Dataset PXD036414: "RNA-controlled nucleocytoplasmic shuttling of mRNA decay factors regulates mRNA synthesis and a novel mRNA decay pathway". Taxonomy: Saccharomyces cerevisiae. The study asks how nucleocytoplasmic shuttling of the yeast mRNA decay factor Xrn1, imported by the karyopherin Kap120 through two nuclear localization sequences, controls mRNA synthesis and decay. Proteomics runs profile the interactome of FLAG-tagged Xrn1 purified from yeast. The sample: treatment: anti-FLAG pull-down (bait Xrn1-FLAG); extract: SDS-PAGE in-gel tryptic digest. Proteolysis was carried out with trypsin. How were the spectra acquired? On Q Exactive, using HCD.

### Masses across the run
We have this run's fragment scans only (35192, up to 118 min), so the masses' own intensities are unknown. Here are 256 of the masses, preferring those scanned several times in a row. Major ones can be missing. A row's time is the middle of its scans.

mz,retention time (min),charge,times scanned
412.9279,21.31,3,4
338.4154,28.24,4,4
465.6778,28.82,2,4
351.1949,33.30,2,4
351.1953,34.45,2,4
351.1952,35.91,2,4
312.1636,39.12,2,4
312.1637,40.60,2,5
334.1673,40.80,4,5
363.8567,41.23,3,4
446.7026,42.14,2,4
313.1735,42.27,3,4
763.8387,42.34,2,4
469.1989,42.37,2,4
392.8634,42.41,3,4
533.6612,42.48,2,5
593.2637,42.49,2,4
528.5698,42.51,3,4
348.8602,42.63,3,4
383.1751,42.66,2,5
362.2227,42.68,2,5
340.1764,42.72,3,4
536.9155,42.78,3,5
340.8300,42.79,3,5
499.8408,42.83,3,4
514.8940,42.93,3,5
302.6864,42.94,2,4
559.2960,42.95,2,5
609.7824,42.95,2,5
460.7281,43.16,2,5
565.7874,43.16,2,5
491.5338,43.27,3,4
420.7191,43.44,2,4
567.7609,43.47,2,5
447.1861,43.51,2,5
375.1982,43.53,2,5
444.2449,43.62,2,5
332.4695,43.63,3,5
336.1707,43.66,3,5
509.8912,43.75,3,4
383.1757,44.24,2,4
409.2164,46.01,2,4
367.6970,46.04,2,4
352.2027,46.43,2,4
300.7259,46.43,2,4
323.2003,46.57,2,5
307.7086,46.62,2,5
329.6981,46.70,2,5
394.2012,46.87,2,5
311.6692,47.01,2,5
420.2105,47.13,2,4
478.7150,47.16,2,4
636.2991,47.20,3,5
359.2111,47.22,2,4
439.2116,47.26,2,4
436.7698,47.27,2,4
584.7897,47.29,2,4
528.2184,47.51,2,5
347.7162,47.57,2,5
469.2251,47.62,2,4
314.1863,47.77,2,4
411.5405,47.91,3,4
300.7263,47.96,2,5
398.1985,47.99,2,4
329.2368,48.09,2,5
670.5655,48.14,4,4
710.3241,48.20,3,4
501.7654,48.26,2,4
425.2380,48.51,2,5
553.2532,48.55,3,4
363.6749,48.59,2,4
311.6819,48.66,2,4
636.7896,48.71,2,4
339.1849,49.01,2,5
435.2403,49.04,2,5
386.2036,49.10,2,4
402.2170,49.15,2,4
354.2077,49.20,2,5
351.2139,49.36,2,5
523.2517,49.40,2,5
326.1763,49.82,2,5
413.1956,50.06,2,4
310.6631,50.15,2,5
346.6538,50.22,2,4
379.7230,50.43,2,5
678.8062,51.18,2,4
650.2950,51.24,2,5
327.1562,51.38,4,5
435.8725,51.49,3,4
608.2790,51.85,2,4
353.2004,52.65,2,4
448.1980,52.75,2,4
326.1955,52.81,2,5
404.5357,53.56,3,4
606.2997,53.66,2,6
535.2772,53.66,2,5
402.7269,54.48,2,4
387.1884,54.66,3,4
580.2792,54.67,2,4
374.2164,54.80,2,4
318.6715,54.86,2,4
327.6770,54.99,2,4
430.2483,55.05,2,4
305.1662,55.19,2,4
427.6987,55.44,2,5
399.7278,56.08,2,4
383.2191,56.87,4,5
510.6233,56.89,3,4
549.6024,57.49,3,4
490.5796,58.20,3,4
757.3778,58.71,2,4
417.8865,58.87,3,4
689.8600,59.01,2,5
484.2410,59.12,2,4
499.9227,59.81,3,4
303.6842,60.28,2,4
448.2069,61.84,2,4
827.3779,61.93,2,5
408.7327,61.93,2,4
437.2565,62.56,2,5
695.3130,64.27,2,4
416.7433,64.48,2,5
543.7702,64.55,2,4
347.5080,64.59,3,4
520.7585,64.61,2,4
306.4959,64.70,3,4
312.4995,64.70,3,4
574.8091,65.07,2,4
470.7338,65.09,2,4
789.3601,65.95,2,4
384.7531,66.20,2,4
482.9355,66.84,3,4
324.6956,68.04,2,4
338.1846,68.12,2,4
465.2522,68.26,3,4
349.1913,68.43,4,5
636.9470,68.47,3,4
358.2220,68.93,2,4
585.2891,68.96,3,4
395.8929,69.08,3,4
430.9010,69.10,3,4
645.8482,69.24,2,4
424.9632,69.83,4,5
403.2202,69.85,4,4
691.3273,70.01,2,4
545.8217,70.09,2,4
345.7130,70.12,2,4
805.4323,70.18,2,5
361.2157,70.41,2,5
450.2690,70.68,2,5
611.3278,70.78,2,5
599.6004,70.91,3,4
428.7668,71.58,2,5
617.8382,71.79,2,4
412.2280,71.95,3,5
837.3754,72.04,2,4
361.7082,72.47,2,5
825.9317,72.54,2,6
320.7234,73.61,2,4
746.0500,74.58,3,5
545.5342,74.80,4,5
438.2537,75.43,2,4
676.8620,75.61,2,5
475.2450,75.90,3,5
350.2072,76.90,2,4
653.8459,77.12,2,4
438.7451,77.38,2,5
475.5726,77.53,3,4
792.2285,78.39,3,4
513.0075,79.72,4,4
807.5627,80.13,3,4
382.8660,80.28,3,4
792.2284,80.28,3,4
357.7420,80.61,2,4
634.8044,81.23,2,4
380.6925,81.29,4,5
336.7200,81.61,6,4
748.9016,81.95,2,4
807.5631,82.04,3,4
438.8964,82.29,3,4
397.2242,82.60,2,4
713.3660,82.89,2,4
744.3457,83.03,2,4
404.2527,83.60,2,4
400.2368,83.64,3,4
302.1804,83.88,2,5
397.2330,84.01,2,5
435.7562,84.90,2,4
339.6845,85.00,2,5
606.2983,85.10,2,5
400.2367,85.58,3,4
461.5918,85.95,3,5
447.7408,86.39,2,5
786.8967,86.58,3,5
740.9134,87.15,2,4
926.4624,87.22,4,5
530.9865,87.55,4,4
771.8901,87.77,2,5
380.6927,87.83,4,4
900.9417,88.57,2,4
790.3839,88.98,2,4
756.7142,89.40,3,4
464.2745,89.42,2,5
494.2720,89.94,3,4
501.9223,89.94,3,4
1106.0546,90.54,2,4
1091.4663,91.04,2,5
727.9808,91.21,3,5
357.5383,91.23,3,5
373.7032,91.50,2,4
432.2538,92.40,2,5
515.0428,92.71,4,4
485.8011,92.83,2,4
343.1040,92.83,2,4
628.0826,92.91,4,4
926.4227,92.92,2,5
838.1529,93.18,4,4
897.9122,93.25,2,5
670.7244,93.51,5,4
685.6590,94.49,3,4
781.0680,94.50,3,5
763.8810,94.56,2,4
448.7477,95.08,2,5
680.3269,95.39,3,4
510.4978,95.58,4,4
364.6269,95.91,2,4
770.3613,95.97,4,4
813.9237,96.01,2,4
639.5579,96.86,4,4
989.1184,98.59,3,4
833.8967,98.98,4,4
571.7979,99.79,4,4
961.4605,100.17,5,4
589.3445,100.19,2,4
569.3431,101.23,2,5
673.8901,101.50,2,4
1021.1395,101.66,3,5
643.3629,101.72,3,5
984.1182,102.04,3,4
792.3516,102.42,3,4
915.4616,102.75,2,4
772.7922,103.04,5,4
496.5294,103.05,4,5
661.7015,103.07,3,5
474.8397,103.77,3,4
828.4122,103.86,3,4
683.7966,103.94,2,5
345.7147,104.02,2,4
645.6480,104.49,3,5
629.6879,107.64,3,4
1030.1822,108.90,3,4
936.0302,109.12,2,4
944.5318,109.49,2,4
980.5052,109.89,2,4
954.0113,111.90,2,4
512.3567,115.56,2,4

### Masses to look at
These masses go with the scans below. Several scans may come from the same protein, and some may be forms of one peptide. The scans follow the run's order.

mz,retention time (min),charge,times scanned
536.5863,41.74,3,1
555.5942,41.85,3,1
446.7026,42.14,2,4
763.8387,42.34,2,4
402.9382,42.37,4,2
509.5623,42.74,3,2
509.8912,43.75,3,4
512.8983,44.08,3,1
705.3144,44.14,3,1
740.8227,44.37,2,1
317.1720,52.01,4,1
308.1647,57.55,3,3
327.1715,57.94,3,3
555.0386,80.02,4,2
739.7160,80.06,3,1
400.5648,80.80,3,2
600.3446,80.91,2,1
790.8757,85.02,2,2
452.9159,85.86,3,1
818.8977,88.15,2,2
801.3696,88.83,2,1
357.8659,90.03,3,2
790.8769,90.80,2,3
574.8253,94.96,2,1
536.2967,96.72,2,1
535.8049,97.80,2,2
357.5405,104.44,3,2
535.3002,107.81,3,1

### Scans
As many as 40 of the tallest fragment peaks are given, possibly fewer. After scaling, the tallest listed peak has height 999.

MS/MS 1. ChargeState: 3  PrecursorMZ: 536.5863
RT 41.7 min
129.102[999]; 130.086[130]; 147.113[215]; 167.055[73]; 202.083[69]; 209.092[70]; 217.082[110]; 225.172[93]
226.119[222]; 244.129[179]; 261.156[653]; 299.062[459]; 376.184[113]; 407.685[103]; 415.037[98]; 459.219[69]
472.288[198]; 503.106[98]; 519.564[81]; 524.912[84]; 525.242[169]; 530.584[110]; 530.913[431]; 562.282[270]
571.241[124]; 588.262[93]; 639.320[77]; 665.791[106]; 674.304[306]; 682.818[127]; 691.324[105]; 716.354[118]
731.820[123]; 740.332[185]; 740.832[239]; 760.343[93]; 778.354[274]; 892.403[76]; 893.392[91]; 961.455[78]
Ion assignments: {"y1": 147.113, "y2": 261.156, "y3": 376.184, "y5": 562.282, "y6": 691.324, "y7": 778.354, "y8": 892.403, "y12²⁺": 682.818, "y13²⁺": 740.332, "b2": 244.129, "b4": 459.219, "b5": 588.262, "b6": 716.354, "b12²⁺": 674.304, "y1-H2O": 129.102, "y1-NH3": 130.086, "y7-H2O": 760.343, "y13-NH3²⁺": 731.820, "b2-H2O": 226.119, "b5-NH3": 571.241, "b12-NH3²⁺": 665.791, "parent-H2O³⁺": 530.584, "parent-NH3³⁺": 530.913, "NS internal": 202.083, "DT internal": 217.082, "y13²⁺ iso1": 740.832}
Candidate: KDTNEKNSESVDNK
Confidence: highly likely
Other candidates: none close

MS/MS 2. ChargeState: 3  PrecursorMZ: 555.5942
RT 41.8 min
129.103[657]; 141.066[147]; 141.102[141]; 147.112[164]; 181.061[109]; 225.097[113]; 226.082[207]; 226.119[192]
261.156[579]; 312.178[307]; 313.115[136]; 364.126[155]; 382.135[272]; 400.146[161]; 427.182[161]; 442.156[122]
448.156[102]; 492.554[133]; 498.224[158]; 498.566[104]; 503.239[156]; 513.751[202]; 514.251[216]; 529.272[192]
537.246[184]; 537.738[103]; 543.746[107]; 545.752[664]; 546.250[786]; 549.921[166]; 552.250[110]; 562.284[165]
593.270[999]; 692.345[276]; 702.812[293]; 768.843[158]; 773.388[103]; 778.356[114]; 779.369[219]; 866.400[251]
Ion assignments: {"y1": 147.112, "y2": 261.156, "y5": 562.284, "y7": 778.356, "y13²⁺": 768.843, "b6": 773.388, "b9²⁺": 552.250, "b12²⁺": 702.812, "y1-H2O": 129.103, "b2-H2O": 226.119, "b9-NH3²⁺": 543.746, "parent-NH3³⁺": 549.921}
Candidate: KDTNEK[Carbamidomethyl]NSESVDNK
Confidence: less likely
Other candidates: KDTNE[Carbamidomethyl]KNSESVDNK (less likely); KD[Carbamidomethyl]TNEKNSESVDNK (less likely)
The peaks do not settle the modification site.

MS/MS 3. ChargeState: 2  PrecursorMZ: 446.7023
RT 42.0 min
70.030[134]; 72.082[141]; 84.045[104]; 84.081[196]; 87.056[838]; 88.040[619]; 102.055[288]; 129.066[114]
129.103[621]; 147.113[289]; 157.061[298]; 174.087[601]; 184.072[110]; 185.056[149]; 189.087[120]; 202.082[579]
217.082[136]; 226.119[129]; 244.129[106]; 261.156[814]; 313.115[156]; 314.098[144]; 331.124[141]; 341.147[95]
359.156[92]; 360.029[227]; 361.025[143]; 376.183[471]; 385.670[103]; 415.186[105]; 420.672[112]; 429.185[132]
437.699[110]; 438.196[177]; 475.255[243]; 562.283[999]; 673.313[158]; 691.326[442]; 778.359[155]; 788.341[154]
Compared with scan 1, the neutral mass is about 715.35 Da lighter. Shared peaks include that scan's y1, y2, y3, y5, y6 and y7.
Ion assignments: {"y1": 147.113, "y2": 261.156, "y3": 376.183, "y4": 475.255, "y5": 562.283, "y6": 691.326, "y7": 778.359, "b2": 202.082, "b3": 331.124, "y1-H2O": 129.103, "y2-NH3": 244.129, "y3-NH3": 359.156, "y6-H2O": 673.313, "b2-H2O": 184.072, "b2-NH3": 185.056, "b3-H2O": 313.115, "b3-NH3": 314.098, "a1": 87.056, "a2": 174.087, "parent-H2O²⁺": 437.699, "SE-CO internal": 189.087, "SE internal": 217.082, "imm V": 72.082, "imm E-H2O": 84.045, "imm K-NH3": 84.081, "imm D": 88.040, "imm E": 102.055}
Candidate: NSESVDNK
Confidence: highly likely
Other candidates: none close

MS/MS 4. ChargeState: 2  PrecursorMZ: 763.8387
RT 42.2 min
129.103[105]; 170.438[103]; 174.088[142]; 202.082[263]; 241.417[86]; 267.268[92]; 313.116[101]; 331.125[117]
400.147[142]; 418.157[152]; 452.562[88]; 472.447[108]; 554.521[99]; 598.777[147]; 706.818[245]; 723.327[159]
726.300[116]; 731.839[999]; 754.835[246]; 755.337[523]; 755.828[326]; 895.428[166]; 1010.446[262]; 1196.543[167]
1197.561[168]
Relative to scan 3, this peptide measures about 634.27 Da heavier. The peaks in common include that scan's b2 and b3. Moved by the same mass: scan 3's y2 to 895.428 (y8 here), y3 to 1010.446 (y9 here), y5 to 1196.543 (y11 here).
Ion assignments: {"y8": 895.428, "y9": 1010.446, "y11": 1196.543, "y11²⁺": 598.777, "y13²⁺": 706.818, "b2": 202.082, "b3": 331.125, "b4": 418.157, "y1-H2O": 129.103, "b3-H2O": 313.116, "b4-H2O": 400.147, "a2": 174.088, "parent-CH4SO²⁺": 731.839, "parent-H2O²⁺": 754.835, "parent-NH3²⁺": 755.337}
Candidate: NSESVDNKSM[Oxidation]GSQK
Confidence: highly likely
Other candidates: none close

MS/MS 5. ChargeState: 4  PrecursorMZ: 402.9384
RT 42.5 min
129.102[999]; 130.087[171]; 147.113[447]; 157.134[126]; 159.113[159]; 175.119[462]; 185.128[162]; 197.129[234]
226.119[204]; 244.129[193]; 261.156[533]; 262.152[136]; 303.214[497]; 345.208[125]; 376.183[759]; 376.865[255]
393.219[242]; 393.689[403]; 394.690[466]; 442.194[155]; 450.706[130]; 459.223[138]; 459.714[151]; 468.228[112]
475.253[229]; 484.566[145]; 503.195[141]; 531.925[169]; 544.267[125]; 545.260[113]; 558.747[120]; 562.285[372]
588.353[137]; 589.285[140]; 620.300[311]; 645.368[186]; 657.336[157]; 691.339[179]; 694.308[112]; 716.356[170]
Relative to scan 1, the neutral mass is about 0.99 Da heavier. The peaks in common include scan 1's b2, b4, b6, y1, y2, y3 and y5.
Ion assignments: {"y1": 147.113, "y2": 261.156, "y3": 376.183, "y4": 475.253, "y5": 562.285, "b2": 244.129, "b4": 459.223, "b6": 716.356, "b8²⁺": 459.714, "y1-H2O": 129.102, "y1-NH3": 130.087, "y5-H2O": 544.267, "y5-NH3": 545.260, "b2-H2O": 226.119, "b4-NH3": 442.194, "b8-H2O²⁺": 450.706, "b10-H2O²⁺": 558.747}
Candidate: KDTNEKN[Deamidated]SESVDNK
Confidence: more likely than not
Other candidates: KDTN[Deamidated]EKNSESVDNK (less likely)
The peaks do not settle the modification site.

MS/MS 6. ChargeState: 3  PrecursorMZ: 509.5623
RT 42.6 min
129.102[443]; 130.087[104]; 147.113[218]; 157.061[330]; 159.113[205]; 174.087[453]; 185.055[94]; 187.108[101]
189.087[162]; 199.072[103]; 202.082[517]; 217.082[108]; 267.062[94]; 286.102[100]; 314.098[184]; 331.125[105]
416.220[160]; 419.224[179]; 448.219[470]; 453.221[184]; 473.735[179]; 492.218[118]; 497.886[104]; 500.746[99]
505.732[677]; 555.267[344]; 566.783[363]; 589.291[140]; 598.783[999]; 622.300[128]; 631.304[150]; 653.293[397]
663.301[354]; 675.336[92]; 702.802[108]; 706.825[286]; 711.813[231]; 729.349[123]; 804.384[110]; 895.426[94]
Same neutral mass as scan 4, at another charge and at about the same time. The peaks in common include scan 4's b2, b3, y8, y11²⁺ and y13²⁺.
Ion assignments: {"y1": 147.113, "y4": 419.224, "y6": 653.293, "y8": 895.426, "y8²⁺": 448.219, "y9²⁺": 505.732, "y10²⁺": 555.267, "y11²⁺": 598.783, "y12²⁺": 663.301, "y13²⁺": 706.825, "b2": 202.082, "b3": 331.125, "y1-H2O": 129.102, "y1-NH3": 130.087, "y6-CH4SO": 589.291, "y8-CH4SO²⁺": 416.220, "y9-CH4SO²⁺": 473.735, "y11-CH4SO²⁺": 566.783, "y12-CH4SO²⁺": 631.304, "b2-NH3": 185.055, "b3-NH3": 314.098, "a2": 174.087, "SV-CO internal": 159.113, "SV internal": 187.108, "SE-CO internal": 189.087, "SE-H2O internal": 199.072, "SE internal": 217.082}
Candidate: NSESVDNKSM[Oxidation]GSQK
Confidence: almost certain
Other candidates: none close

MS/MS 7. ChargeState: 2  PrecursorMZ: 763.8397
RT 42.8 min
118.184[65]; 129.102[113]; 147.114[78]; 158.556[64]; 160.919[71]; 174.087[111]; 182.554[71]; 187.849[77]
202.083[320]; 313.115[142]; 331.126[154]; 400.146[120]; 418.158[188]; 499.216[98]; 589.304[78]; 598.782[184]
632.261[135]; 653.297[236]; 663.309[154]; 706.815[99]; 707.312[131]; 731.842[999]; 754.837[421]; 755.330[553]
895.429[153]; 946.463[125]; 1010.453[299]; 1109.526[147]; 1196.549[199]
The same neutral mass as scan 6, in a different charge state and at about the same time. Recurring here: that scan's b2, b3, y1, y6, y8, y11²⁺, y12²⁺ and y13²⁺.
Ion assignments: {"y1": 147.114, "y6": 653.297, "y8": 895.429, "y9": 1010.453, "y10": 1109.526, "y11": 1196.549, "y11²⁺": 598.782, "y12²⁺": 663.309, "y13²⁺": 706.815, "b2": 202.083, "b3": 331.126, "b4": 418.158, "b6": 632.261, "y1-H2O": 129.102, "y9-CH4SO": 946.463, "b3-H2O": 313.115, "b4-H2O": 400.146, "b5-H2O": 499.216, "a2": 174.087, "parent-CH4SO²⁺": 731.842, "parent-H2O²⁺": 754.837, "parent-NH3²⁺": 755.330, "y13²⁺ iso1": 707.312}
Candidate: NSESVDNKSM[Oxidation]GSQK
Confidence: almost certain
Other candidates: none close

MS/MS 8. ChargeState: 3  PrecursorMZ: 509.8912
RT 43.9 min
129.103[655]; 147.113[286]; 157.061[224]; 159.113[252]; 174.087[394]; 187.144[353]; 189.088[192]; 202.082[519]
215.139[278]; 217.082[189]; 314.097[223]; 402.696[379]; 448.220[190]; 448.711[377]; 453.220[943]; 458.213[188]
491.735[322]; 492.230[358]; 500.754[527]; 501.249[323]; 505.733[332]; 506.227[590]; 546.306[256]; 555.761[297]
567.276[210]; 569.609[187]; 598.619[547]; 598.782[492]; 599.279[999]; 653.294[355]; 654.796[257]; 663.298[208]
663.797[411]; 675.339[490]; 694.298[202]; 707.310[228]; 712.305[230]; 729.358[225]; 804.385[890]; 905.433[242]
Against scan 6, this peptide measures about 0.99 Da heavier. Recurring here: that scan's b2, y1 and y6. Shifted by that mass, divided by the ion's charge: scan 6's y8²⁺ to 448.711, y9²⁺ to 506.227, y10²⁺ to 555.761, y11²⁺ to 599.279, y12²⁺ to 663.797.
Ion assignments: {"y1": 147.113, "y6": 653.294, "y8²⁺": 448.711, "y9²⁺": 506.227, "y10²⁺": 555.761, "y11²⁺": 599.279, "y12²⁺": 663.797, "y13²⁺": 707.310, "b2": 202.082, "y1-H2O": 129.103, "y11-CH4SO²⁺": 567.276, "y12-H2O²⁺": 654.796, "b3-NH3": 314.097, "a2": 174.087}
Candidate: NSESVDN[Deamidated]KSM[Oxidation]GSQK
Confidence: highly likely
Other candidates: none close

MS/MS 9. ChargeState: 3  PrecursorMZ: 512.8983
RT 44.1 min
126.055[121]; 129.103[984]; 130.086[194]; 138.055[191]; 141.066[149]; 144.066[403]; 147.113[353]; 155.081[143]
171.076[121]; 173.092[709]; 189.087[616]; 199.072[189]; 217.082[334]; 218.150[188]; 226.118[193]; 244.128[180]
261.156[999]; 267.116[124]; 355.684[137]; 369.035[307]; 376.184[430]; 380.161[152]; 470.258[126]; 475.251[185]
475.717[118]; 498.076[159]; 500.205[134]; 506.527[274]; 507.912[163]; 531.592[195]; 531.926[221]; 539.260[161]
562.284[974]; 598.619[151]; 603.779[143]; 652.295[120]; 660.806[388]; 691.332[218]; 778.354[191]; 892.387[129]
Relative to scan 1, the neutral mass is about 71.06 Da lighter. Shared peaks include scan 1's y1, y2, y3, y5, y6, y7 and y8.
Ion assignments: {"y1": 147.113, "y2": 261.156, "y3": 376.184, "y4": 475.251, "y5": 562.284, "y6": 691.332, "y7": 778.354, "y8": 892.387, "y9²⁺": 539.260, "y10²⁺": 603.779, "y11²⁺": 660.806, "b2": 217.082, "b6²⁺": 380.161, "y1-H2O": 129.103, "y1-NH3": 130.086, "y2-NH3": 244.128, "y11-NH3²⁺": 652.295, "b2-H2O": 199.072, "a2": 189.087}
Candidate: DTNEK[Carbamidomethyl]NSESVDNK
Confidence: highly likely
Other candidates: none close

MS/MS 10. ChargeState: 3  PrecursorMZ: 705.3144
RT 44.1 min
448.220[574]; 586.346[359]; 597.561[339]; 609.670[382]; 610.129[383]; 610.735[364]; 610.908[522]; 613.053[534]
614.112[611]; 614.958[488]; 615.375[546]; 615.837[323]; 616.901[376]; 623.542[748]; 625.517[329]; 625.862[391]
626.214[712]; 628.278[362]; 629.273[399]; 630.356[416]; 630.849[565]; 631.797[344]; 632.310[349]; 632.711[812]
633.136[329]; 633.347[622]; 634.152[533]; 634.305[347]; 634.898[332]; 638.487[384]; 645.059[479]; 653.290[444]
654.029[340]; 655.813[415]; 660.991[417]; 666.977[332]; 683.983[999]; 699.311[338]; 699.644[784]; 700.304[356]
Ion assignments: {"y6": 653.290, "y8²⁺": 448.220, "y18³⁺": 666.977, "parent-CH4SO³⁺": 683.983, "parent-H2O³⁺": 699.311, "parent-NH3³⁺": 699.644}
Candidate: DTNEKNSESVDNKSM[Oxidation]GSQK
Confidence: about even
Other candidates: none close

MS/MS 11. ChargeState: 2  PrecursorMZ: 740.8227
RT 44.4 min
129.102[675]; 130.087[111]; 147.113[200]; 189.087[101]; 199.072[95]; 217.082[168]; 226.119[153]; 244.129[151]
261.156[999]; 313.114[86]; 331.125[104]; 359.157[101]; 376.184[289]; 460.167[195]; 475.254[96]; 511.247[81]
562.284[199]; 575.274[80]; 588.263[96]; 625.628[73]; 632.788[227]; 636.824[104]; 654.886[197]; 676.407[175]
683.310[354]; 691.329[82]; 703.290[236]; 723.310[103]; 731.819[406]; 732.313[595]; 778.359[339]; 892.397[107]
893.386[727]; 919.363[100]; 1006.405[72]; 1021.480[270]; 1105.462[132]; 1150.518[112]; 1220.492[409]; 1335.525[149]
Compared with scan 9, this peptide measures about 56.04 Da lighter. Shared peaks include scan 9's b2, y1, y2, y3, y4, y5, y6 and y7. Moved by the same mass, divided by the ion's charge: scan 9's y9²⁺ to 511.247, y11²⁺ to 632.788.
Ion assignments: {"y1": 147.113, "y2": 261.156, "y3": 376.184, "y4": 475.254, "y5": 562.284, "y6": 691.329, "y7": 778.359, "y8": 893.386, "y9": 1021.480, "y9²⁺": 511.247, "y10": 1150.518, "y11²⁺": 632.788, "y12²⁺": 683.310, "b2": 217.082, "b3": 331.125, "b4": 460.167, "b5": 588.263, "b6": 703.290, "b8": 919.363, "b9": 1006.405, "b10": 1105.462, "b11": 1220.492, "y1-H2O": 129.102, "y1-NH3": 130.087, "y2-NH3": 244.129, "y3-NH3": 359.157, "b2-H2O": 199.072, "b3-H2O": 313.114, "a2": 189.087, "parent-H2O²⁺": 731.819, "parent-NH3²⁺": 732.313}
Candidate: DTNEKN[Deamidated]SESVDNK
Confidence: almost certain
Other candidates: none close

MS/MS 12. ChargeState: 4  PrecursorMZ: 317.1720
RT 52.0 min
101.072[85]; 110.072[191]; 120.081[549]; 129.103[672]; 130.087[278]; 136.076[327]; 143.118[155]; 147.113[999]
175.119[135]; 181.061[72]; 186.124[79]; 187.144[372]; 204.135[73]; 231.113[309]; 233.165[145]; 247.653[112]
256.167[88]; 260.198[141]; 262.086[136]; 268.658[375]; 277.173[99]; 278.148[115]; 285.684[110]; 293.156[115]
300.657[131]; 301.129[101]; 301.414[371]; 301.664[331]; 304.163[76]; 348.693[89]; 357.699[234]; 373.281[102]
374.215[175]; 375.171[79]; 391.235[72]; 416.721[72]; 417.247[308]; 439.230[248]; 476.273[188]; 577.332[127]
Ion assignments: {"y1": 147.113, "y5": 577.332, "y6²⁺": 357.699, "y7²⁺": 439.230, "y7³⁺": 293.156, "y1-H2O": 129.103, "y1-NH3": 130.087, "y6-H2O²⁺": 348.693, "a1": 101.072, "imm H": 110.072, "imm F": 120.081, "imm Y": 136.076}
Candidate: QFIYHSK[Carbamidomethyl]ASK
Confidence: less likely
Other candidates: none close

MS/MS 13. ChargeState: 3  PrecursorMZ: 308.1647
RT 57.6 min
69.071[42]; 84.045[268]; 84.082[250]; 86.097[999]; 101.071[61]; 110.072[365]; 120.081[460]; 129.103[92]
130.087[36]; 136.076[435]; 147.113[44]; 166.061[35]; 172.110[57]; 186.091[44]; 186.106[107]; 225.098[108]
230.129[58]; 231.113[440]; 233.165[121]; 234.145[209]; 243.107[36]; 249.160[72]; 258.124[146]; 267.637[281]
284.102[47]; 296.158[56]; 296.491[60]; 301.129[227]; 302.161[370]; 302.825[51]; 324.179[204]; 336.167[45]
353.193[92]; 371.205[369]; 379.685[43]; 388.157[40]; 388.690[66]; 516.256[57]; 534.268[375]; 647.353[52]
Ion assignments: {"y1": 147.113, "y2": 234.145, "y3": 371.205, "y3²⁺": 186.106, "y4": 534.268, "y4²⁺": 267.637, "y5": 647.353, "y5²⁺": 324.179, "b6²⁺": 388.690, "y1-H2O": 129.103, "y1-NH3": 130.087, "y3-H2O": 353.193, "y4-H2O": 516.256, "b2-H2O": 258.124, "b5-H2O²⁺": 336.167, "b6-H2O²⁺": 379.685, "a1": 101.071, "parent-H2O³⁺": 302.161, "HS internal": 225.098, "YH internal": 301.129, "imm Q-NH3": 84.045, "imm K-NH3": 84.082, "imm L/I": 86.097, "imm H": 110.072, "imm F": 120.081, "imm Y": 136.076}
Candidate: QFIYHSK
Confidence: almost certain
Other candidates: none close

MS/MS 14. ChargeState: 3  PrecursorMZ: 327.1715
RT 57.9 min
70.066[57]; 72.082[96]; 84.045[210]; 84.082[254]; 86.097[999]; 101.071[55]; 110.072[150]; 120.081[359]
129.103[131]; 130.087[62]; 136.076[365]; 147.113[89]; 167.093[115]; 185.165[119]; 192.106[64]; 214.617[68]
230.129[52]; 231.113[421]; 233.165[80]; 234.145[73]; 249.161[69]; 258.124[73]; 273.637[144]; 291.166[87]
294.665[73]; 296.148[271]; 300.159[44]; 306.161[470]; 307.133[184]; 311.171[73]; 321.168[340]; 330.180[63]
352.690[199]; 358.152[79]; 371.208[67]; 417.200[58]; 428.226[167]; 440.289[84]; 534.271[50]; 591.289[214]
Relative to scan 13, the neutral mass is about 57.02 Da heavier. Shared peaks include scan 13's y1 and y2. Moved by the same mass, divided by the ion's charge: that scan's b6²⁺ to 417.200, y3 to 428.226, y3²⁺ to 214.617, y4 to 591.289, y4²⁺ to 296.148.
Ion assignments: {"y1": 147.113, "y2": 234.145, "y3": 428.226, "y3²⁺": 214.617, "y4": 591.289, "y4²⁺": 296.148, "y5²⁺": 352.690, "b6²⁺": 417.200, "y1-H2O": 129.103, "y1-NH3": 130.087, "b2-H2O": 258.124, "b3-H2O": 371.208, "b4-H2O": 534.271, "a1": 101.071, "parent-H2O³⁺": 321.168, "YH[Carbamidomethyl] internal": 358.152, "imm Q-NH3": 84.045, "imm K-NH3": 84.082, "imm L/I": 86.097, "imm H": 110.072, "imm F": 120.081, "imm Y": 136.076}
Candidate: QFIYH[Carbamidomethyl]SK
Confidence: more likely than not
Other candidates: none close

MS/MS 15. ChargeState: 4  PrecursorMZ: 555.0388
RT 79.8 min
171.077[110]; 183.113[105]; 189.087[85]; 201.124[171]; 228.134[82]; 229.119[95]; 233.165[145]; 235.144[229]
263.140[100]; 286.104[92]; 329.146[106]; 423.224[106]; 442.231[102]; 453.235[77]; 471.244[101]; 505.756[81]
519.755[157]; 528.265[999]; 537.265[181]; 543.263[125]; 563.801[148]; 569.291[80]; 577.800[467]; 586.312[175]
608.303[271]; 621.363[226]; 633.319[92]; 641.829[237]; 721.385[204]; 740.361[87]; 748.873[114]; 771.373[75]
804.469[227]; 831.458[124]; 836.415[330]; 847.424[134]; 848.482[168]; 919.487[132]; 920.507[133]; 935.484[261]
Ion assignments: {"y3": 423.224, "y4": 537.265, "y5": 608.303, "y6": 721.385, "y7": 836.415, "y8": 935.484, "b8²⁺": 471.244, "b9²⁺": 528.265, "b10²⁺": 577.800, "b11²⁺": 641.829, "b13²⁺": 748.873, "b9-NH3²⁺": 519.755, "b10-NH3²⁺": 569.291, "b11-NH3²⁺": 633.319, "b13-NH3²⁺": 740.361, "DL-CO internal": 201.124, "VQ internal": 228.134, "DL internal": 229.119, "VQVD internal": 442.231}
Candidate: RPAQK[Carbamidomethyl]SSENVQVDLANFEK
Confidence: about even
Other candidates: RPAQKSSE[Carbamidomethyl]NVQVDLANFEK (less likely); [Carbamidomethyl]-RPAQKSSENVQVDLANFEK (less likely)
The peaks do not settle the modification site.

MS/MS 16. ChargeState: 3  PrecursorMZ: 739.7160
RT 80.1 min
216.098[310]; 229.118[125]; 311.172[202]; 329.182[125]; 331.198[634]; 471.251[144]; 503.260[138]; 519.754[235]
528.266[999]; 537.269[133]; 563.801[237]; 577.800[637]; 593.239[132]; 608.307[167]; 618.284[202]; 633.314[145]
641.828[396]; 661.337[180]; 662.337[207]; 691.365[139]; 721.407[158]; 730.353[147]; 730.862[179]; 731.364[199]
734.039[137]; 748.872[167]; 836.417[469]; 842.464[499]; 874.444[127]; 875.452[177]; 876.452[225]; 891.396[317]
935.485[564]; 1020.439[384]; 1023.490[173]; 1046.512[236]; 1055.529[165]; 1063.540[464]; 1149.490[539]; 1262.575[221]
Ion assignments: {"y4": 537.269, "y5": 608.307, "y7": 836.417, "y8": 935.485, "y9": 1063.540, "b8²⁺": 471.251, "b9": 1055.529, "b9²⁺": 528.266, "b10²⁺": 577.800, "b11²⁺": 641.828, "b12²⁺": 691.365, "b13²⁺": 748.872, "y9-NH3": 1046.512, "y15-NH3²⁺": 874.444, "b5-NH3²⁺": 311.172, "b9-NH3²⁺": 519.754, "b11-NH3²⁺": 633.314, "parent-NH3³⁺": 734.039, "DL internal": 229.118}
Candidate: RPAQK[Carbamidomethyl]SSENVQVDLANFEK
Confidence: less likely
Other candidates: RPAQKSSE[Carbamidomethyl]NVQVDLANFEK (less likely)
The peaks do not settle the modification site.

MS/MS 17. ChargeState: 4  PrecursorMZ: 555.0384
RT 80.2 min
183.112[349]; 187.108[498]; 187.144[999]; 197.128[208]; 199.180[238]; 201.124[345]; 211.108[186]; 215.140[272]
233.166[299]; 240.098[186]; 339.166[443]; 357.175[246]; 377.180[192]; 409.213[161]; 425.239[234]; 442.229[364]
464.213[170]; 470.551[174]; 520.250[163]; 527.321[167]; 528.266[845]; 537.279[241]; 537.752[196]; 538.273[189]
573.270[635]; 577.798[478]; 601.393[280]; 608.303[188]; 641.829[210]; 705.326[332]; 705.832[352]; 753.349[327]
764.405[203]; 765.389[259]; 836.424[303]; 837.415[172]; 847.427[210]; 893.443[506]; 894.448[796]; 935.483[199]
Ion assignments: {"y5": 608.303, "y8": 935.483, "b9²⁺": 528.266, "b10²⁺": 577.798, "b11²⁺": 641.829, "b14³⁺": 537.279, "VQVD internal": 442.229}
Candidate: RPAQK[Carbamidomethyl]SSENVQVDLANFEK
Confidence: less likely
Other candidates: RPAQKSSE[Carbamidomethyl]NVQVDLANFEK (less likely)
The peaks do not settle the modification site.

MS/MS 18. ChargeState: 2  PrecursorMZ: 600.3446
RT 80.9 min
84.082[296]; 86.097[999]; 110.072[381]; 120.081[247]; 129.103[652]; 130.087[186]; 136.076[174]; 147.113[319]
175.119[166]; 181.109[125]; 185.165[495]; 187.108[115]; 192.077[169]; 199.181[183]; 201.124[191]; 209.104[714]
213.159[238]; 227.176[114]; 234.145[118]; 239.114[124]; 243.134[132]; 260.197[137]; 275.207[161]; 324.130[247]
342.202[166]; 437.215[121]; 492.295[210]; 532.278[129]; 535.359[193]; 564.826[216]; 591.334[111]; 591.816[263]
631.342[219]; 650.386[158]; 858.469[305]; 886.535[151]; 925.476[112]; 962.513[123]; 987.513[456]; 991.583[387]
Ion assignments: {"y1": 147.113, "y2": 275.207, "y4": 535.359, "y5": 650.386, "y8": 991.583, "y9²⁺": 564.826, "b2": 209.104, "b3": 324.130, "b4": 437.215, "b8": 925.476, "y1-H2O": 129.103, "y1-NH3": 130.087, "a2": 181.109, "parent-H2O²⁺": 591.334, "LL-CO internal": 199.181, "LL internal": 227.176, "DLL internal": 342.202, "imm K-NH3": 84.082, "imm L/I": 86.097, "imm H": 110.072, "imm F": 120.081}
Candidate: AHDLLN[Deamidated]FIKK
Confidence: almost certain
Other candidates: none close

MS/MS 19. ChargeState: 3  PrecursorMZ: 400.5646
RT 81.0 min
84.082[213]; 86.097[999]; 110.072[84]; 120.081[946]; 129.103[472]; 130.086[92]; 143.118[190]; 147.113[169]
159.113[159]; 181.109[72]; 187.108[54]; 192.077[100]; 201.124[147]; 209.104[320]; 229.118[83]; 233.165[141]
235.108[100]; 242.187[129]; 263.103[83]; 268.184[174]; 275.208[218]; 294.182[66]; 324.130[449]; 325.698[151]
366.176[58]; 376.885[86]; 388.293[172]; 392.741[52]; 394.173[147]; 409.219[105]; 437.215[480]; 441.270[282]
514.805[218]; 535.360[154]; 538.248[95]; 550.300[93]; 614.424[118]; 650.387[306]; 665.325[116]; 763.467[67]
The same neutral mass as scan 18, at another charge and at about the same time. The peaks in common include that scan's b2, b3, b4, y1, y2, y4 and y5.
Ion assignments: {"y1": 147.113, "y2": 275.208, "y3": 388.293, "y4": 535.360, "y4²⁺": 268.184, "y5": 650.387, "y5²⁺": 325.698, "y6": 763.467, "y9³⁺": 376.885, "b2": 209.104, "b3": 324.130, "b4": 437.215, "b5": 550.300, "b6": 665.325, "y1-H2O": 129.103, "y1-NH3": 130.086, "a2": 181.109, "a4": 409.219, "DL-CO internal": 201.124, "DL internal": 229.118, "N[Deamidated]F-CO internal": 235.108, "IK internal": 242.187, "N[Deamidated]F internal": 263.103, "HDL internal": 366.176, "imm K-NH3": 84.082, "imm L/I": 86.097, "imm H": 110.072, "imm F": 120.081}
Candidate: AHDLLN[Deamidated]FIKK
Confidence: almost certain
Other candidates: none close

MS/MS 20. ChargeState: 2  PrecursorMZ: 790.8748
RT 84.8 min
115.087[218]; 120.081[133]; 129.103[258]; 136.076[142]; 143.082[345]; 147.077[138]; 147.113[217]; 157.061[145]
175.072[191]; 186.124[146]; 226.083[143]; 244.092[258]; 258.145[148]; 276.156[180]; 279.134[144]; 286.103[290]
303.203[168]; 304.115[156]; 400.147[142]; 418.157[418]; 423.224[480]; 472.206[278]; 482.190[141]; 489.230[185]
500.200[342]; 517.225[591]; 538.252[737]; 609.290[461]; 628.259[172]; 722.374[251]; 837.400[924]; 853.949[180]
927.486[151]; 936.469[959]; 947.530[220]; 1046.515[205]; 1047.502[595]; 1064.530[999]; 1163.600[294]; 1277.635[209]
Ion assignments: {"y1": 147.113, "y2": 276.156, "y3": 423.224, "y4": 538.252, "y5": 609.290, "y6": 722.374, "y7": 837.400, "y8": 936.469, "y9": 1064.530, "y10": 1163.600, "y11": 1277.635, "b2": 175.072, "b3": 304.115, "b4": 418.157, "b5": 517.225, "y1-H2O": 129.103, "y2-H2O": 258.145, "y9-H2O": 1046.515, "y9-NH3": 1047.502, "b2-H2O": 157.061, "b3-H2O": 286.103, "b4-H2O": 400.147, "b5-NH3": 500.200, "b6-NH3": 628.259, "a2": 147.077, "a5": 489.230, "EN-H2O internal": 226.083, "EN internal": 244.092, "imm F": 120.081}
Candidate: SSENVQVDLAN[Deamidated]FEK
Confidence: almost certain
Other candidates: none close

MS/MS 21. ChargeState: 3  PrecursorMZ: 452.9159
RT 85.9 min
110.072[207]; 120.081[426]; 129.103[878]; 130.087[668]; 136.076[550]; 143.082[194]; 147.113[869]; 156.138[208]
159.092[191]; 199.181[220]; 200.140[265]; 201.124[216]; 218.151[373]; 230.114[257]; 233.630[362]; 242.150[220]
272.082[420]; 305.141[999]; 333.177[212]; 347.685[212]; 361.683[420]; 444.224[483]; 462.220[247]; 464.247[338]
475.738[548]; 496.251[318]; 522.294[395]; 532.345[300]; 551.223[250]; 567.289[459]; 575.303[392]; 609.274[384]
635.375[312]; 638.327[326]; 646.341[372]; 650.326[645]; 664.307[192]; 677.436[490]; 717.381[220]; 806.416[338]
Ion assignments: {"y1": 147.113, "y4": 522.294, "y5": 635.375, "b5": 609.274, "b5²⁺": 305.141, "b6²⁺": 361.683, "b8²⁺": 475.738, "y1-H2O": 129.103, "y1-NH3": 130.087, "imm H": 110.072, "imm F": 120.081}
Candidate: ERAHDLLN[Deamidated]FIK
Confidence: almost certain
Other candidates: none close

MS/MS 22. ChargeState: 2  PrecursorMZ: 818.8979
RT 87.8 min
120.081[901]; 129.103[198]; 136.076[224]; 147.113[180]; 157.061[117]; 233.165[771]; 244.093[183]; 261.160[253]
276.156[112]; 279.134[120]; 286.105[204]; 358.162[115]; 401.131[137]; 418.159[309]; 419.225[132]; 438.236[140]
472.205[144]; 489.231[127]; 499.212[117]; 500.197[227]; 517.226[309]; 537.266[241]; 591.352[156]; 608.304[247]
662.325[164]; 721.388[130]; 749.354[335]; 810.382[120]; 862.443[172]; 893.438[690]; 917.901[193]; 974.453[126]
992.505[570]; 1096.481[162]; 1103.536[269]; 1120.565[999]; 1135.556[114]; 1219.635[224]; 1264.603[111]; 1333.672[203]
Compared with scan 20, this peptide measures about 56.05 Da heavier. Shared peaks include scan 20's b4, b5, y1 and y2. Shifted by that mass: scan 20's y7 to 893.438, y8 to 992.505, y9 to 1120.565, y10 to 1219.635, y11 to 1333.672.
Ion assignments: {"y1": 147.113, "y2": 276.156, "y4": 537.266, "y5": 608.304, "y6": 721.388, "y7": 893.438, "y8": 992.505, "y9": 1120.565, "y10": 1219.635, "y11": 1333.672, "b4": 418.159, "b5": 517.226, "y1-H2O": 129.103, "y9-NH3": 1103.536, "b2-H2O": 157.061, "b3-H2O": 286.105, "b4-NH3": 401.131, "b5-H2O": 499.212, "b5-NH3": 500.197, "a5": 489.231, "parent-NH3²⁺": 810.382, "EN internal": 244.093, "imm F": 120.081}
Candidate: SSENVQVD[Carbamidomethyl]LANFEK
Confidence: highly likely
Other candidates: none close

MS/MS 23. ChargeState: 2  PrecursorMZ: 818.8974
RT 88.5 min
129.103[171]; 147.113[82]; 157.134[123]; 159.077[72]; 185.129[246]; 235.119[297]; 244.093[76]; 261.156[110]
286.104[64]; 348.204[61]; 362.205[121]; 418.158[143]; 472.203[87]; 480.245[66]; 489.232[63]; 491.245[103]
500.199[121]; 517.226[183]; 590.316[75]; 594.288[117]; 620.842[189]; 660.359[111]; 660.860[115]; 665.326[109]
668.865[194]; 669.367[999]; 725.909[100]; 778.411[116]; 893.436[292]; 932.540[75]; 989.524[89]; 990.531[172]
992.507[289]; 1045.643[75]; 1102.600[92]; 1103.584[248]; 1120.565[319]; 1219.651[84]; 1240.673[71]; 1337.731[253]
Same precursor as scan 22. A modification may sit on another residue here, which would move the fragments between the two sites. Shared peaks include scan 22's b4, b5, y1, y7, y8 and y9.
Ion assignments: {"y1": 147.113, "y3": 480.245, "y4": 594.288, "y5": 665.326, "y6": 778.411, "y7": 893.436, "y8": 992.507, "y9": 1120.565, "b4": 418.158, "b5": 517.226, "y1-H2O": 129.103, "b3-H2O": 286.104, "b5-NH3": 500.199, "a5": 489.232}
Candidate: SSENVQVDLANFE[Carbamidomethyl]K
Confidence: more likely than not
Other candidates: none close

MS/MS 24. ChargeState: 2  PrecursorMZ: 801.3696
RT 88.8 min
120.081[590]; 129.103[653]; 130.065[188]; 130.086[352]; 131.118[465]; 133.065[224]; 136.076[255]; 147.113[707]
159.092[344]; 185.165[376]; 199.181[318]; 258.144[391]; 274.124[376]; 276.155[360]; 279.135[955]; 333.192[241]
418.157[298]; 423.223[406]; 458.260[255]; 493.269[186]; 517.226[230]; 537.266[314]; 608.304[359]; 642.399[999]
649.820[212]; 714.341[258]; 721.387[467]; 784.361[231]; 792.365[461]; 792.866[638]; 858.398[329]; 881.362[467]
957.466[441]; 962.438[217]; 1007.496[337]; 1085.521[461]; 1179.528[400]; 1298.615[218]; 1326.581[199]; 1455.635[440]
Relative to scan 22, this peptide measures about 35.06 Da lighter. Recurring here: scan 22's b4, b5, y1, y2, y4, y5 and y6. Shifted by that mass: scan 22's y7 to 858.398, y8 to 957.466, y9 to 1085.521.
Ion assignments: {"y1": 147.113, "y2": 276.155, "y3": 423.223, "y4": 537.266, "y5": 608.304, "y6": 721.387, "y7": 858.398, "y8": 957.466, "y9": 1085.521, "y11²⁺": 649.820, "y12²⁺": 714.341, "b4": 418.157, "b5": 517.226, "b8": 881.362, "b11": 1179.528, "b12": 1326.581, "b13": 1455.635, "y1-H2O": 129.103, "y1-NH3": 130.086, "y2-H2O": 258.144, "parent-H2O²⁺": 792.365, "parent-NH3²⁺": 792.866, "imm F": 120.081}
Candidate: SSENVQVDLANFEK with a sodium ion in place of a proton (+21.982 Da) (unlocalised)
Confidence: highly likely
Other candidates: none close

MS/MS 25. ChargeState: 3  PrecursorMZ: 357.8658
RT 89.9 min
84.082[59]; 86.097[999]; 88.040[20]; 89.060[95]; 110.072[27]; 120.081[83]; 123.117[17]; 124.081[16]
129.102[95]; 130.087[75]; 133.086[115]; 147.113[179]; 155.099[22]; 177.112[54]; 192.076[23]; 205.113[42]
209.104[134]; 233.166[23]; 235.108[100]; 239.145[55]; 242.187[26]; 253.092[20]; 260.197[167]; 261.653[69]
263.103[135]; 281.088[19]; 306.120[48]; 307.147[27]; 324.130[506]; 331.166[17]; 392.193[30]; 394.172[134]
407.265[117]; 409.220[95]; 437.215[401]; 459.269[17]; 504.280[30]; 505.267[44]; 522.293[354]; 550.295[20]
Relative to scan 19, this peptide measures about 128.10 Da lighter. The peaks in common include that scan's b2, b3, b4, b5 and y1. Shifted by that mass, divided by the ion's charge: that scan's y3 to 260.197 (y2 here), y4 to 407.265 (y3 here), y5 to 522.293 (y4 here), y5²⁺ to 261.653 (y4²⁺ here).
Ion assignments: {"y1": 147.113, "y2": 260.197, "y3": 407.265, "y4": 522.293, "y4²⁺": 261.653, "b2": 209.104, "b3": 324.130, "b4": 437.215, "b5": 550.295, "y1-H2O": 129.102, "y1-NH3": 130.087, "y2-H2O": 242.187, "y4-H2O": 504.280, "y4-NH3": 505.267, "b3-H2O": 306.120, "a4": 409.220, "N[Deamidated]F-CO internal": 235.108, "HD internal": 253.092, "N[Deamidated]F internal": 263.103, "imm K-NH3": 84.082, "imm L/I": 86.097, "imm D": 88.040, "imm H": 110.072, "imm F": 120.081}
Candidate: AHDLLN[Deamidated]FIK
Confidence: almost certain
Other candidates: none close

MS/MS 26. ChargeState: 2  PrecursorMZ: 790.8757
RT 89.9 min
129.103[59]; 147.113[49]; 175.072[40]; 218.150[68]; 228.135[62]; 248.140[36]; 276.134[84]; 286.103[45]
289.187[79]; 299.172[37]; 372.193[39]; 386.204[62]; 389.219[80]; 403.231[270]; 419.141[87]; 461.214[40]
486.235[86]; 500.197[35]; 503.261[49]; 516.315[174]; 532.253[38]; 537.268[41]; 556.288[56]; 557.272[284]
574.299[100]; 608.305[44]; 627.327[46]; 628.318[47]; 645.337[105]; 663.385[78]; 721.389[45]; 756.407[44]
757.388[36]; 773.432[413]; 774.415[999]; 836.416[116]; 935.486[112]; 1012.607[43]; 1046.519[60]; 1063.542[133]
Relative to scan 22, this peptide measures about 56.04 Da lighter. Recurring here: scan 22's y1, y4, y5 and y6.
Ion assignments: {"y1": 147.113, "y4": 537.268, "y5": 608.305, "y6": 721.389, "y7": 836.416, "y8": 935.486, "y9": 1063.542, "b2": 175.072, "b4": 419.141, "y1-H2O": 129.103, "y9-NH3": 1046.519, "b3-H2O": 286.103, "b5-H2O": 500.197}
Candidate: SSEN[Deamidated]VQVDLANFEK
Confidence: almost certain
Other candidates: none close

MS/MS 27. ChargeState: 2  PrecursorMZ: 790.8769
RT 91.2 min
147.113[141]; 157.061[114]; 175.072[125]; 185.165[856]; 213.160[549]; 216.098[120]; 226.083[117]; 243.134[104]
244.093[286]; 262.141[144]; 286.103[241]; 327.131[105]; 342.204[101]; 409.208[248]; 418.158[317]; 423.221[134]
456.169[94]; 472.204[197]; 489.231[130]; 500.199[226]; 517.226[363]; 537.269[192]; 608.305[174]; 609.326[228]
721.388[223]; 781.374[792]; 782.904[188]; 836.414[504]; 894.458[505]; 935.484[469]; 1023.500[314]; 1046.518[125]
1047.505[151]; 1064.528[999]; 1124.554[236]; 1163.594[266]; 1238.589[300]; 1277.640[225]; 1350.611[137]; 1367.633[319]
The same precursor as scan 26. A modification may sit on another residue here, which would move the fragments between the two sites. Shared peaks include that scan's b2, y1, y4, y5, y6, y7 and y8.
Ion assignments: {"y1": 147.113, "y3": 423.221, "y4": 537.269, "y5": 608.305, "y6": 721.388, "y7": 836.414, "y8": 935.484, "y9": 1064.528, "y10": 1163.594, "y11": 1277.640, "b2": 175.072, "b4": 418.158, "b5": 517.226, "y9-H2O": 1046.518, "y9-NH3": 1047.505, "b2-H2O": 157.061, "b3-H2O": 286.103, "b5-NH3": 500.199, "a5": 489.231, "EN-CO internal": 216.098, "EN-H2O internal": 226.083, "EN internal": 244.093, "ENVQ[Deamidated] internal": 472.204}
Candidate: SSENVQ[Deamidated]VDLANFEK
Confidence: almost certain
Other candidates: none close

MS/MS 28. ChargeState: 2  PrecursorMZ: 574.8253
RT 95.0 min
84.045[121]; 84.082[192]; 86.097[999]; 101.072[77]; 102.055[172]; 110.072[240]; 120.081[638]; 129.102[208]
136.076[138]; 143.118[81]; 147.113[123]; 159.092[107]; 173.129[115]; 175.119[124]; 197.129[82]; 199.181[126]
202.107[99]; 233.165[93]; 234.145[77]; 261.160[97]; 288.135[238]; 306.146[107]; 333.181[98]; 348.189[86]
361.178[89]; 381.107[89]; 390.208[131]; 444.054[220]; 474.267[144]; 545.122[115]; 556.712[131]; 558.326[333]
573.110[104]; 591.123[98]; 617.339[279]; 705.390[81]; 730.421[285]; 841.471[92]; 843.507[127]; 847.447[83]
Ion assignments: {"y1": 175.119, "y3": 390.208, "y5": 617.339, "y6": 730.421, "y7": 843.507, "b3": 306.146, "b3-H2O": 288.135, "FL-CO internal": 233.165, "FL internal": 261.160, "imm L/I": 86.097, "imm F": 120.081}
Candidate: ASFLLNITNR
Confidence: almost certain
Other candidates: none close

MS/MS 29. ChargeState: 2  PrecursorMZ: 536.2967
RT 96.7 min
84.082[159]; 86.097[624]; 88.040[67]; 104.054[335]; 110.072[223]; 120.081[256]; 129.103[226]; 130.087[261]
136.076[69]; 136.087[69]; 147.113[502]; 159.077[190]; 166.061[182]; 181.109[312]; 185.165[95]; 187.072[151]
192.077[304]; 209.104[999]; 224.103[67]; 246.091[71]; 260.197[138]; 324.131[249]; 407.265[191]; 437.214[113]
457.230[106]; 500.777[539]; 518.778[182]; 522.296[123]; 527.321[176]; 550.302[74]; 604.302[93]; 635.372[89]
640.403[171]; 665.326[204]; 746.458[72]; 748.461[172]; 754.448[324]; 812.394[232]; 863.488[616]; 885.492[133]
The same neutral mass as scan 25, in a different charge state, but 7 min later. Shared peaks include scan 25's b2, b3, b4, b5, y1, y2, y3 and y4.
Ion assignments: {"y1": 147.113, "y2": 260.197, "y3": 407.265, "y4": 522.296, "y5": 635.372, "y6": 748.461, "y7": 863.488, "y8²⁺": 500.777, "b2": 209.104, "b3": 324.131, "b4": 437.214, "b5": 550.302, "b6": 665.326, "b7": 812.394, "y1-H2O": 129.103, "y1-NH3": 130.087, "a2": 181.109, "DLLN[Deamidated] internal": 457.230, "imm K-NH3": 84.082, "imm L/I": 86.097, "imm D": 88.040, "imm H": 110.072, "imm F": 120.081}
Candidate: AHDLLN[Deamidated]FIK
Confidence: almost certain
Other candidates: none close

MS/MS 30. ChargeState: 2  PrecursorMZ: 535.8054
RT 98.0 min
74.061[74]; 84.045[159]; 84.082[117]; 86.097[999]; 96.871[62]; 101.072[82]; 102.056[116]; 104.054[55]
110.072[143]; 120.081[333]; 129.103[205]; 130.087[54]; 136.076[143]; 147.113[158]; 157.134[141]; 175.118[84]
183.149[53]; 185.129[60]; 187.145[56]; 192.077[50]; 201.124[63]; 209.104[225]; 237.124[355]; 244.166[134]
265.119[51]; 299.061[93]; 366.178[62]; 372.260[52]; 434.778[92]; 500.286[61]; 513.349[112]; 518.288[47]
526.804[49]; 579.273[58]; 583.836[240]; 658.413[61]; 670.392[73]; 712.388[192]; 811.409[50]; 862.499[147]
Relative to scan 29, the neutral mass is about 0.98 Da lighter. Recurring here: scan 29's b2 and y1. Shifted by that mass, divided by the ion's charge: scan 29's b7 to 811.409, y7 to 862.499, y8²⁺ to 500.286.
Ion assignments: {"y1": 147.113, "y7": 862.499, "y8²⁺": 500.286, "b2": 209.104, "b7": 811.409, "y1-H2O": 129.103, "y1-NH3": 130.087, "parent-H2O²⁺": 526.804, "HDL internal": 366.178, "imm K-NH3": 84.082, "imm L/I": 86.097, "imm H": 110.072, "imm F": 120.081}
Candidate: AHDLLNFIK
Confidence: almost certain
Other candidates: none close

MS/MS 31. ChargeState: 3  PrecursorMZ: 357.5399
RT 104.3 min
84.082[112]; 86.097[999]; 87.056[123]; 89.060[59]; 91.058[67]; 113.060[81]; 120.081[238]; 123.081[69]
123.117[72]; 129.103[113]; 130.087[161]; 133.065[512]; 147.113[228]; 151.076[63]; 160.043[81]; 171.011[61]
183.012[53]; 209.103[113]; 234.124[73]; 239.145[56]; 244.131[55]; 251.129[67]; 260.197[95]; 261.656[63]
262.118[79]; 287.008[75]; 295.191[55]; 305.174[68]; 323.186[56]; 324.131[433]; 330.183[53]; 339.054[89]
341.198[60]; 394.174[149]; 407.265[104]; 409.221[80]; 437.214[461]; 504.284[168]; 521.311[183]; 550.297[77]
Relative to scan 25, the neutral mass is about 0.98 Da lighter. The peaks in common include that scan's b2, b3, b4, b5, y1, y2 and y3. Moved by the same mass: that scan's y4 to 521.311.
Ion assignments: {"y1": 147.113, "y2": 260.197, "y3": 407.265, "y4": 521.311, "b2": 209.103, "b3": 324.131, "b4": 437.214, "b5": 550.297, "y1-H2O": 129.103, "y1-NH3": 130.087, "y4-NH3": 504.284, "a4": 409.221, "NF-CO internal": 234.124, "NF internal": 262.118, "imm K-NH3": 84.082, "imm L/I": 86.097, "imm N": 87.056, "imm F": 120.081}
Candidate: AHDLLNFIK
Confidence: almost certain
Other candidates: none close

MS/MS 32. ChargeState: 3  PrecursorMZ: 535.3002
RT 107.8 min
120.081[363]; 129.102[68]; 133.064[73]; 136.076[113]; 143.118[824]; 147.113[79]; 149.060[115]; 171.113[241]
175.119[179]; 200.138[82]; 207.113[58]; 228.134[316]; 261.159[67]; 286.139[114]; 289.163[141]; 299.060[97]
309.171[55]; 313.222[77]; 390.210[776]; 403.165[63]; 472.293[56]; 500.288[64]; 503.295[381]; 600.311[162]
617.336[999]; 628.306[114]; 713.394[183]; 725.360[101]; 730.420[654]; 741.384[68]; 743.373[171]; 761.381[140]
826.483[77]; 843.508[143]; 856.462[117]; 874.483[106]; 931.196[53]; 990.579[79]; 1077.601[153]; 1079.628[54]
Against scan 28, the neutral mass is about 455.24 Da heavier. The peaks in common include that scan's y1, y3, y5, y6 and y7. Moved by the same mass: scan 28's b3 to 761.381 (b8 here).
Ion assignments: {"y1": 175.119, "y2": 289.163, "y3": 390.210, "y4": 503.295, "y5": 617.336, "y5²⁺": 309.171, "y6": 730.420, "y7": 843.508, "y8": 990.579, "y9": 1077.601, "b2": 171.113, "b3": 228.134, "b8": 761.381, "y5-NH3": 600.311, "y6-NH3": 713.394, "y7-NH3": 826.483, "b8-H2O": 743.373, "b9-H2O": 856.462, "a2": 143.118, "a3": 200.138, "FL internal": 261.159, "GLD internal": 286.139, "imm F": 120.081}
Candidate: GLGLDASFLLNITNR
Confidence: almost certain
Other candidates: none close

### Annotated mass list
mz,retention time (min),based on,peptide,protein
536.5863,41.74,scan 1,KDTNEKNSESVDNK,XRN1
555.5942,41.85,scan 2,KDTNEK[Carbamidomethyl]NSESVDNK (only a guess),"XRN1, if the peptide is right"
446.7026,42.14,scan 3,NSESVDNK,XRN1
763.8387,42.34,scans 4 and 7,NSESVDNKSM[Oxidation]GSQK,XRN1
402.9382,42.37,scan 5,KDTNEKN[Deamidated]SESVDNK (site uncertain),XRN1
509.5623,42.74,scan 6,NSESVDNKSM[Oxidation]GSQK,XRN1
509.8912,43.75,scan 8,NSESVDN[Deamidated]KSM[Oxidation]GSQK,XRN1
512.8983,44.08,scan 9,DTNEK[Carbamidomethyl]NSESVDNK,XRN1
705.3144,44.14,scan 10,DTNEKNSESVDNKSM[Oxidation]GSQK (uncertain),"XRN1, if the peptide is right"
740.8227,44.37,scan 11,DTNEKN[Deamidated]SESVDNK,XRN1
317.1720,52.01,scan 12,QFIYHSK[Carbamidomethyl]ASK (only a guess),"XRN1, if the peptide is right"
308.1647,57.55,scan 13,QFIYHSK,XRN1
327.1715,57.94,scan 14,QFIYH[Carbamidomethyl]SK (uncertain),"XRN1, if the peptide is right"
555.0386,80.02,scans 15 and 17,RPAQK[Carbamidomethyl]SSENVQVDLANFEK (only a guess),"XRN1, if the peptide is right"
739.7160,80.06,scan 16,RPAQK[Carbamidomethyl]SSENVQVDLANFEK (only a guess),"XRN1, if the peptide is right"
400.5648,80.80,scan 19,AHDLLN[Deamidated]FIKK,XRN1
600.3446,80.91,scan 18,AHDLLN[Deamidated]FIKK,XRN1
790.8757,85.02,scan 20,SSENVQVDLAN[Deamidated]FEK,XRN1
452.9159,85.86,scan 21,ERAHDLLN[Deamidated]FIK,XRN1
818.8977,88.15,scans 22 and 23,SSENVQVD[Carbamidomethyl]LANFEK,XRN1
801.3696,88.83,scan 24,"SSENVQVDLANFEK plus a sodium ion in place of a proton (+21.982 Da), site not determined",XRN1
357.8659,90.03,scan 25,AHDLLN[Deamidated]FIK,XRN1
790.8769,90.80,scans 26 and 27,SSENVQ[Deamidated]VDLANFEK,XRN1
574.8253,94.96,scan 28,ASFLLNITNR,XRN1
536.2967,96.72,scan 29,AHDLLN[Deamidated]FIK,XRN1
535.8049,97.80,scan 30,AHDLLNFIK,XRN1
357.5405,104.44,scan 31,AHDLLNFIK,XRN1
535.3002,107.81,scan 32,GLGLDASFLLNITNR,XRN1

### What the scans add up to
- Scans 1, 3, 4, 5, 6, 7, 8, 9, 11, 13, 18, 19, 20, 21, 22, 24, 25, 26, 27, 28, 29, 30, 31 and 32: 11 peptides of 5'-3' exoribonuclease 1 (XRN1, P22147). These scans cover residues 1223-1244, 1282-1312 and 1329-1342 of its 1528 residues. Scans 2, 10, 12, 14, 15, 16, 17 and 23 may belong here too.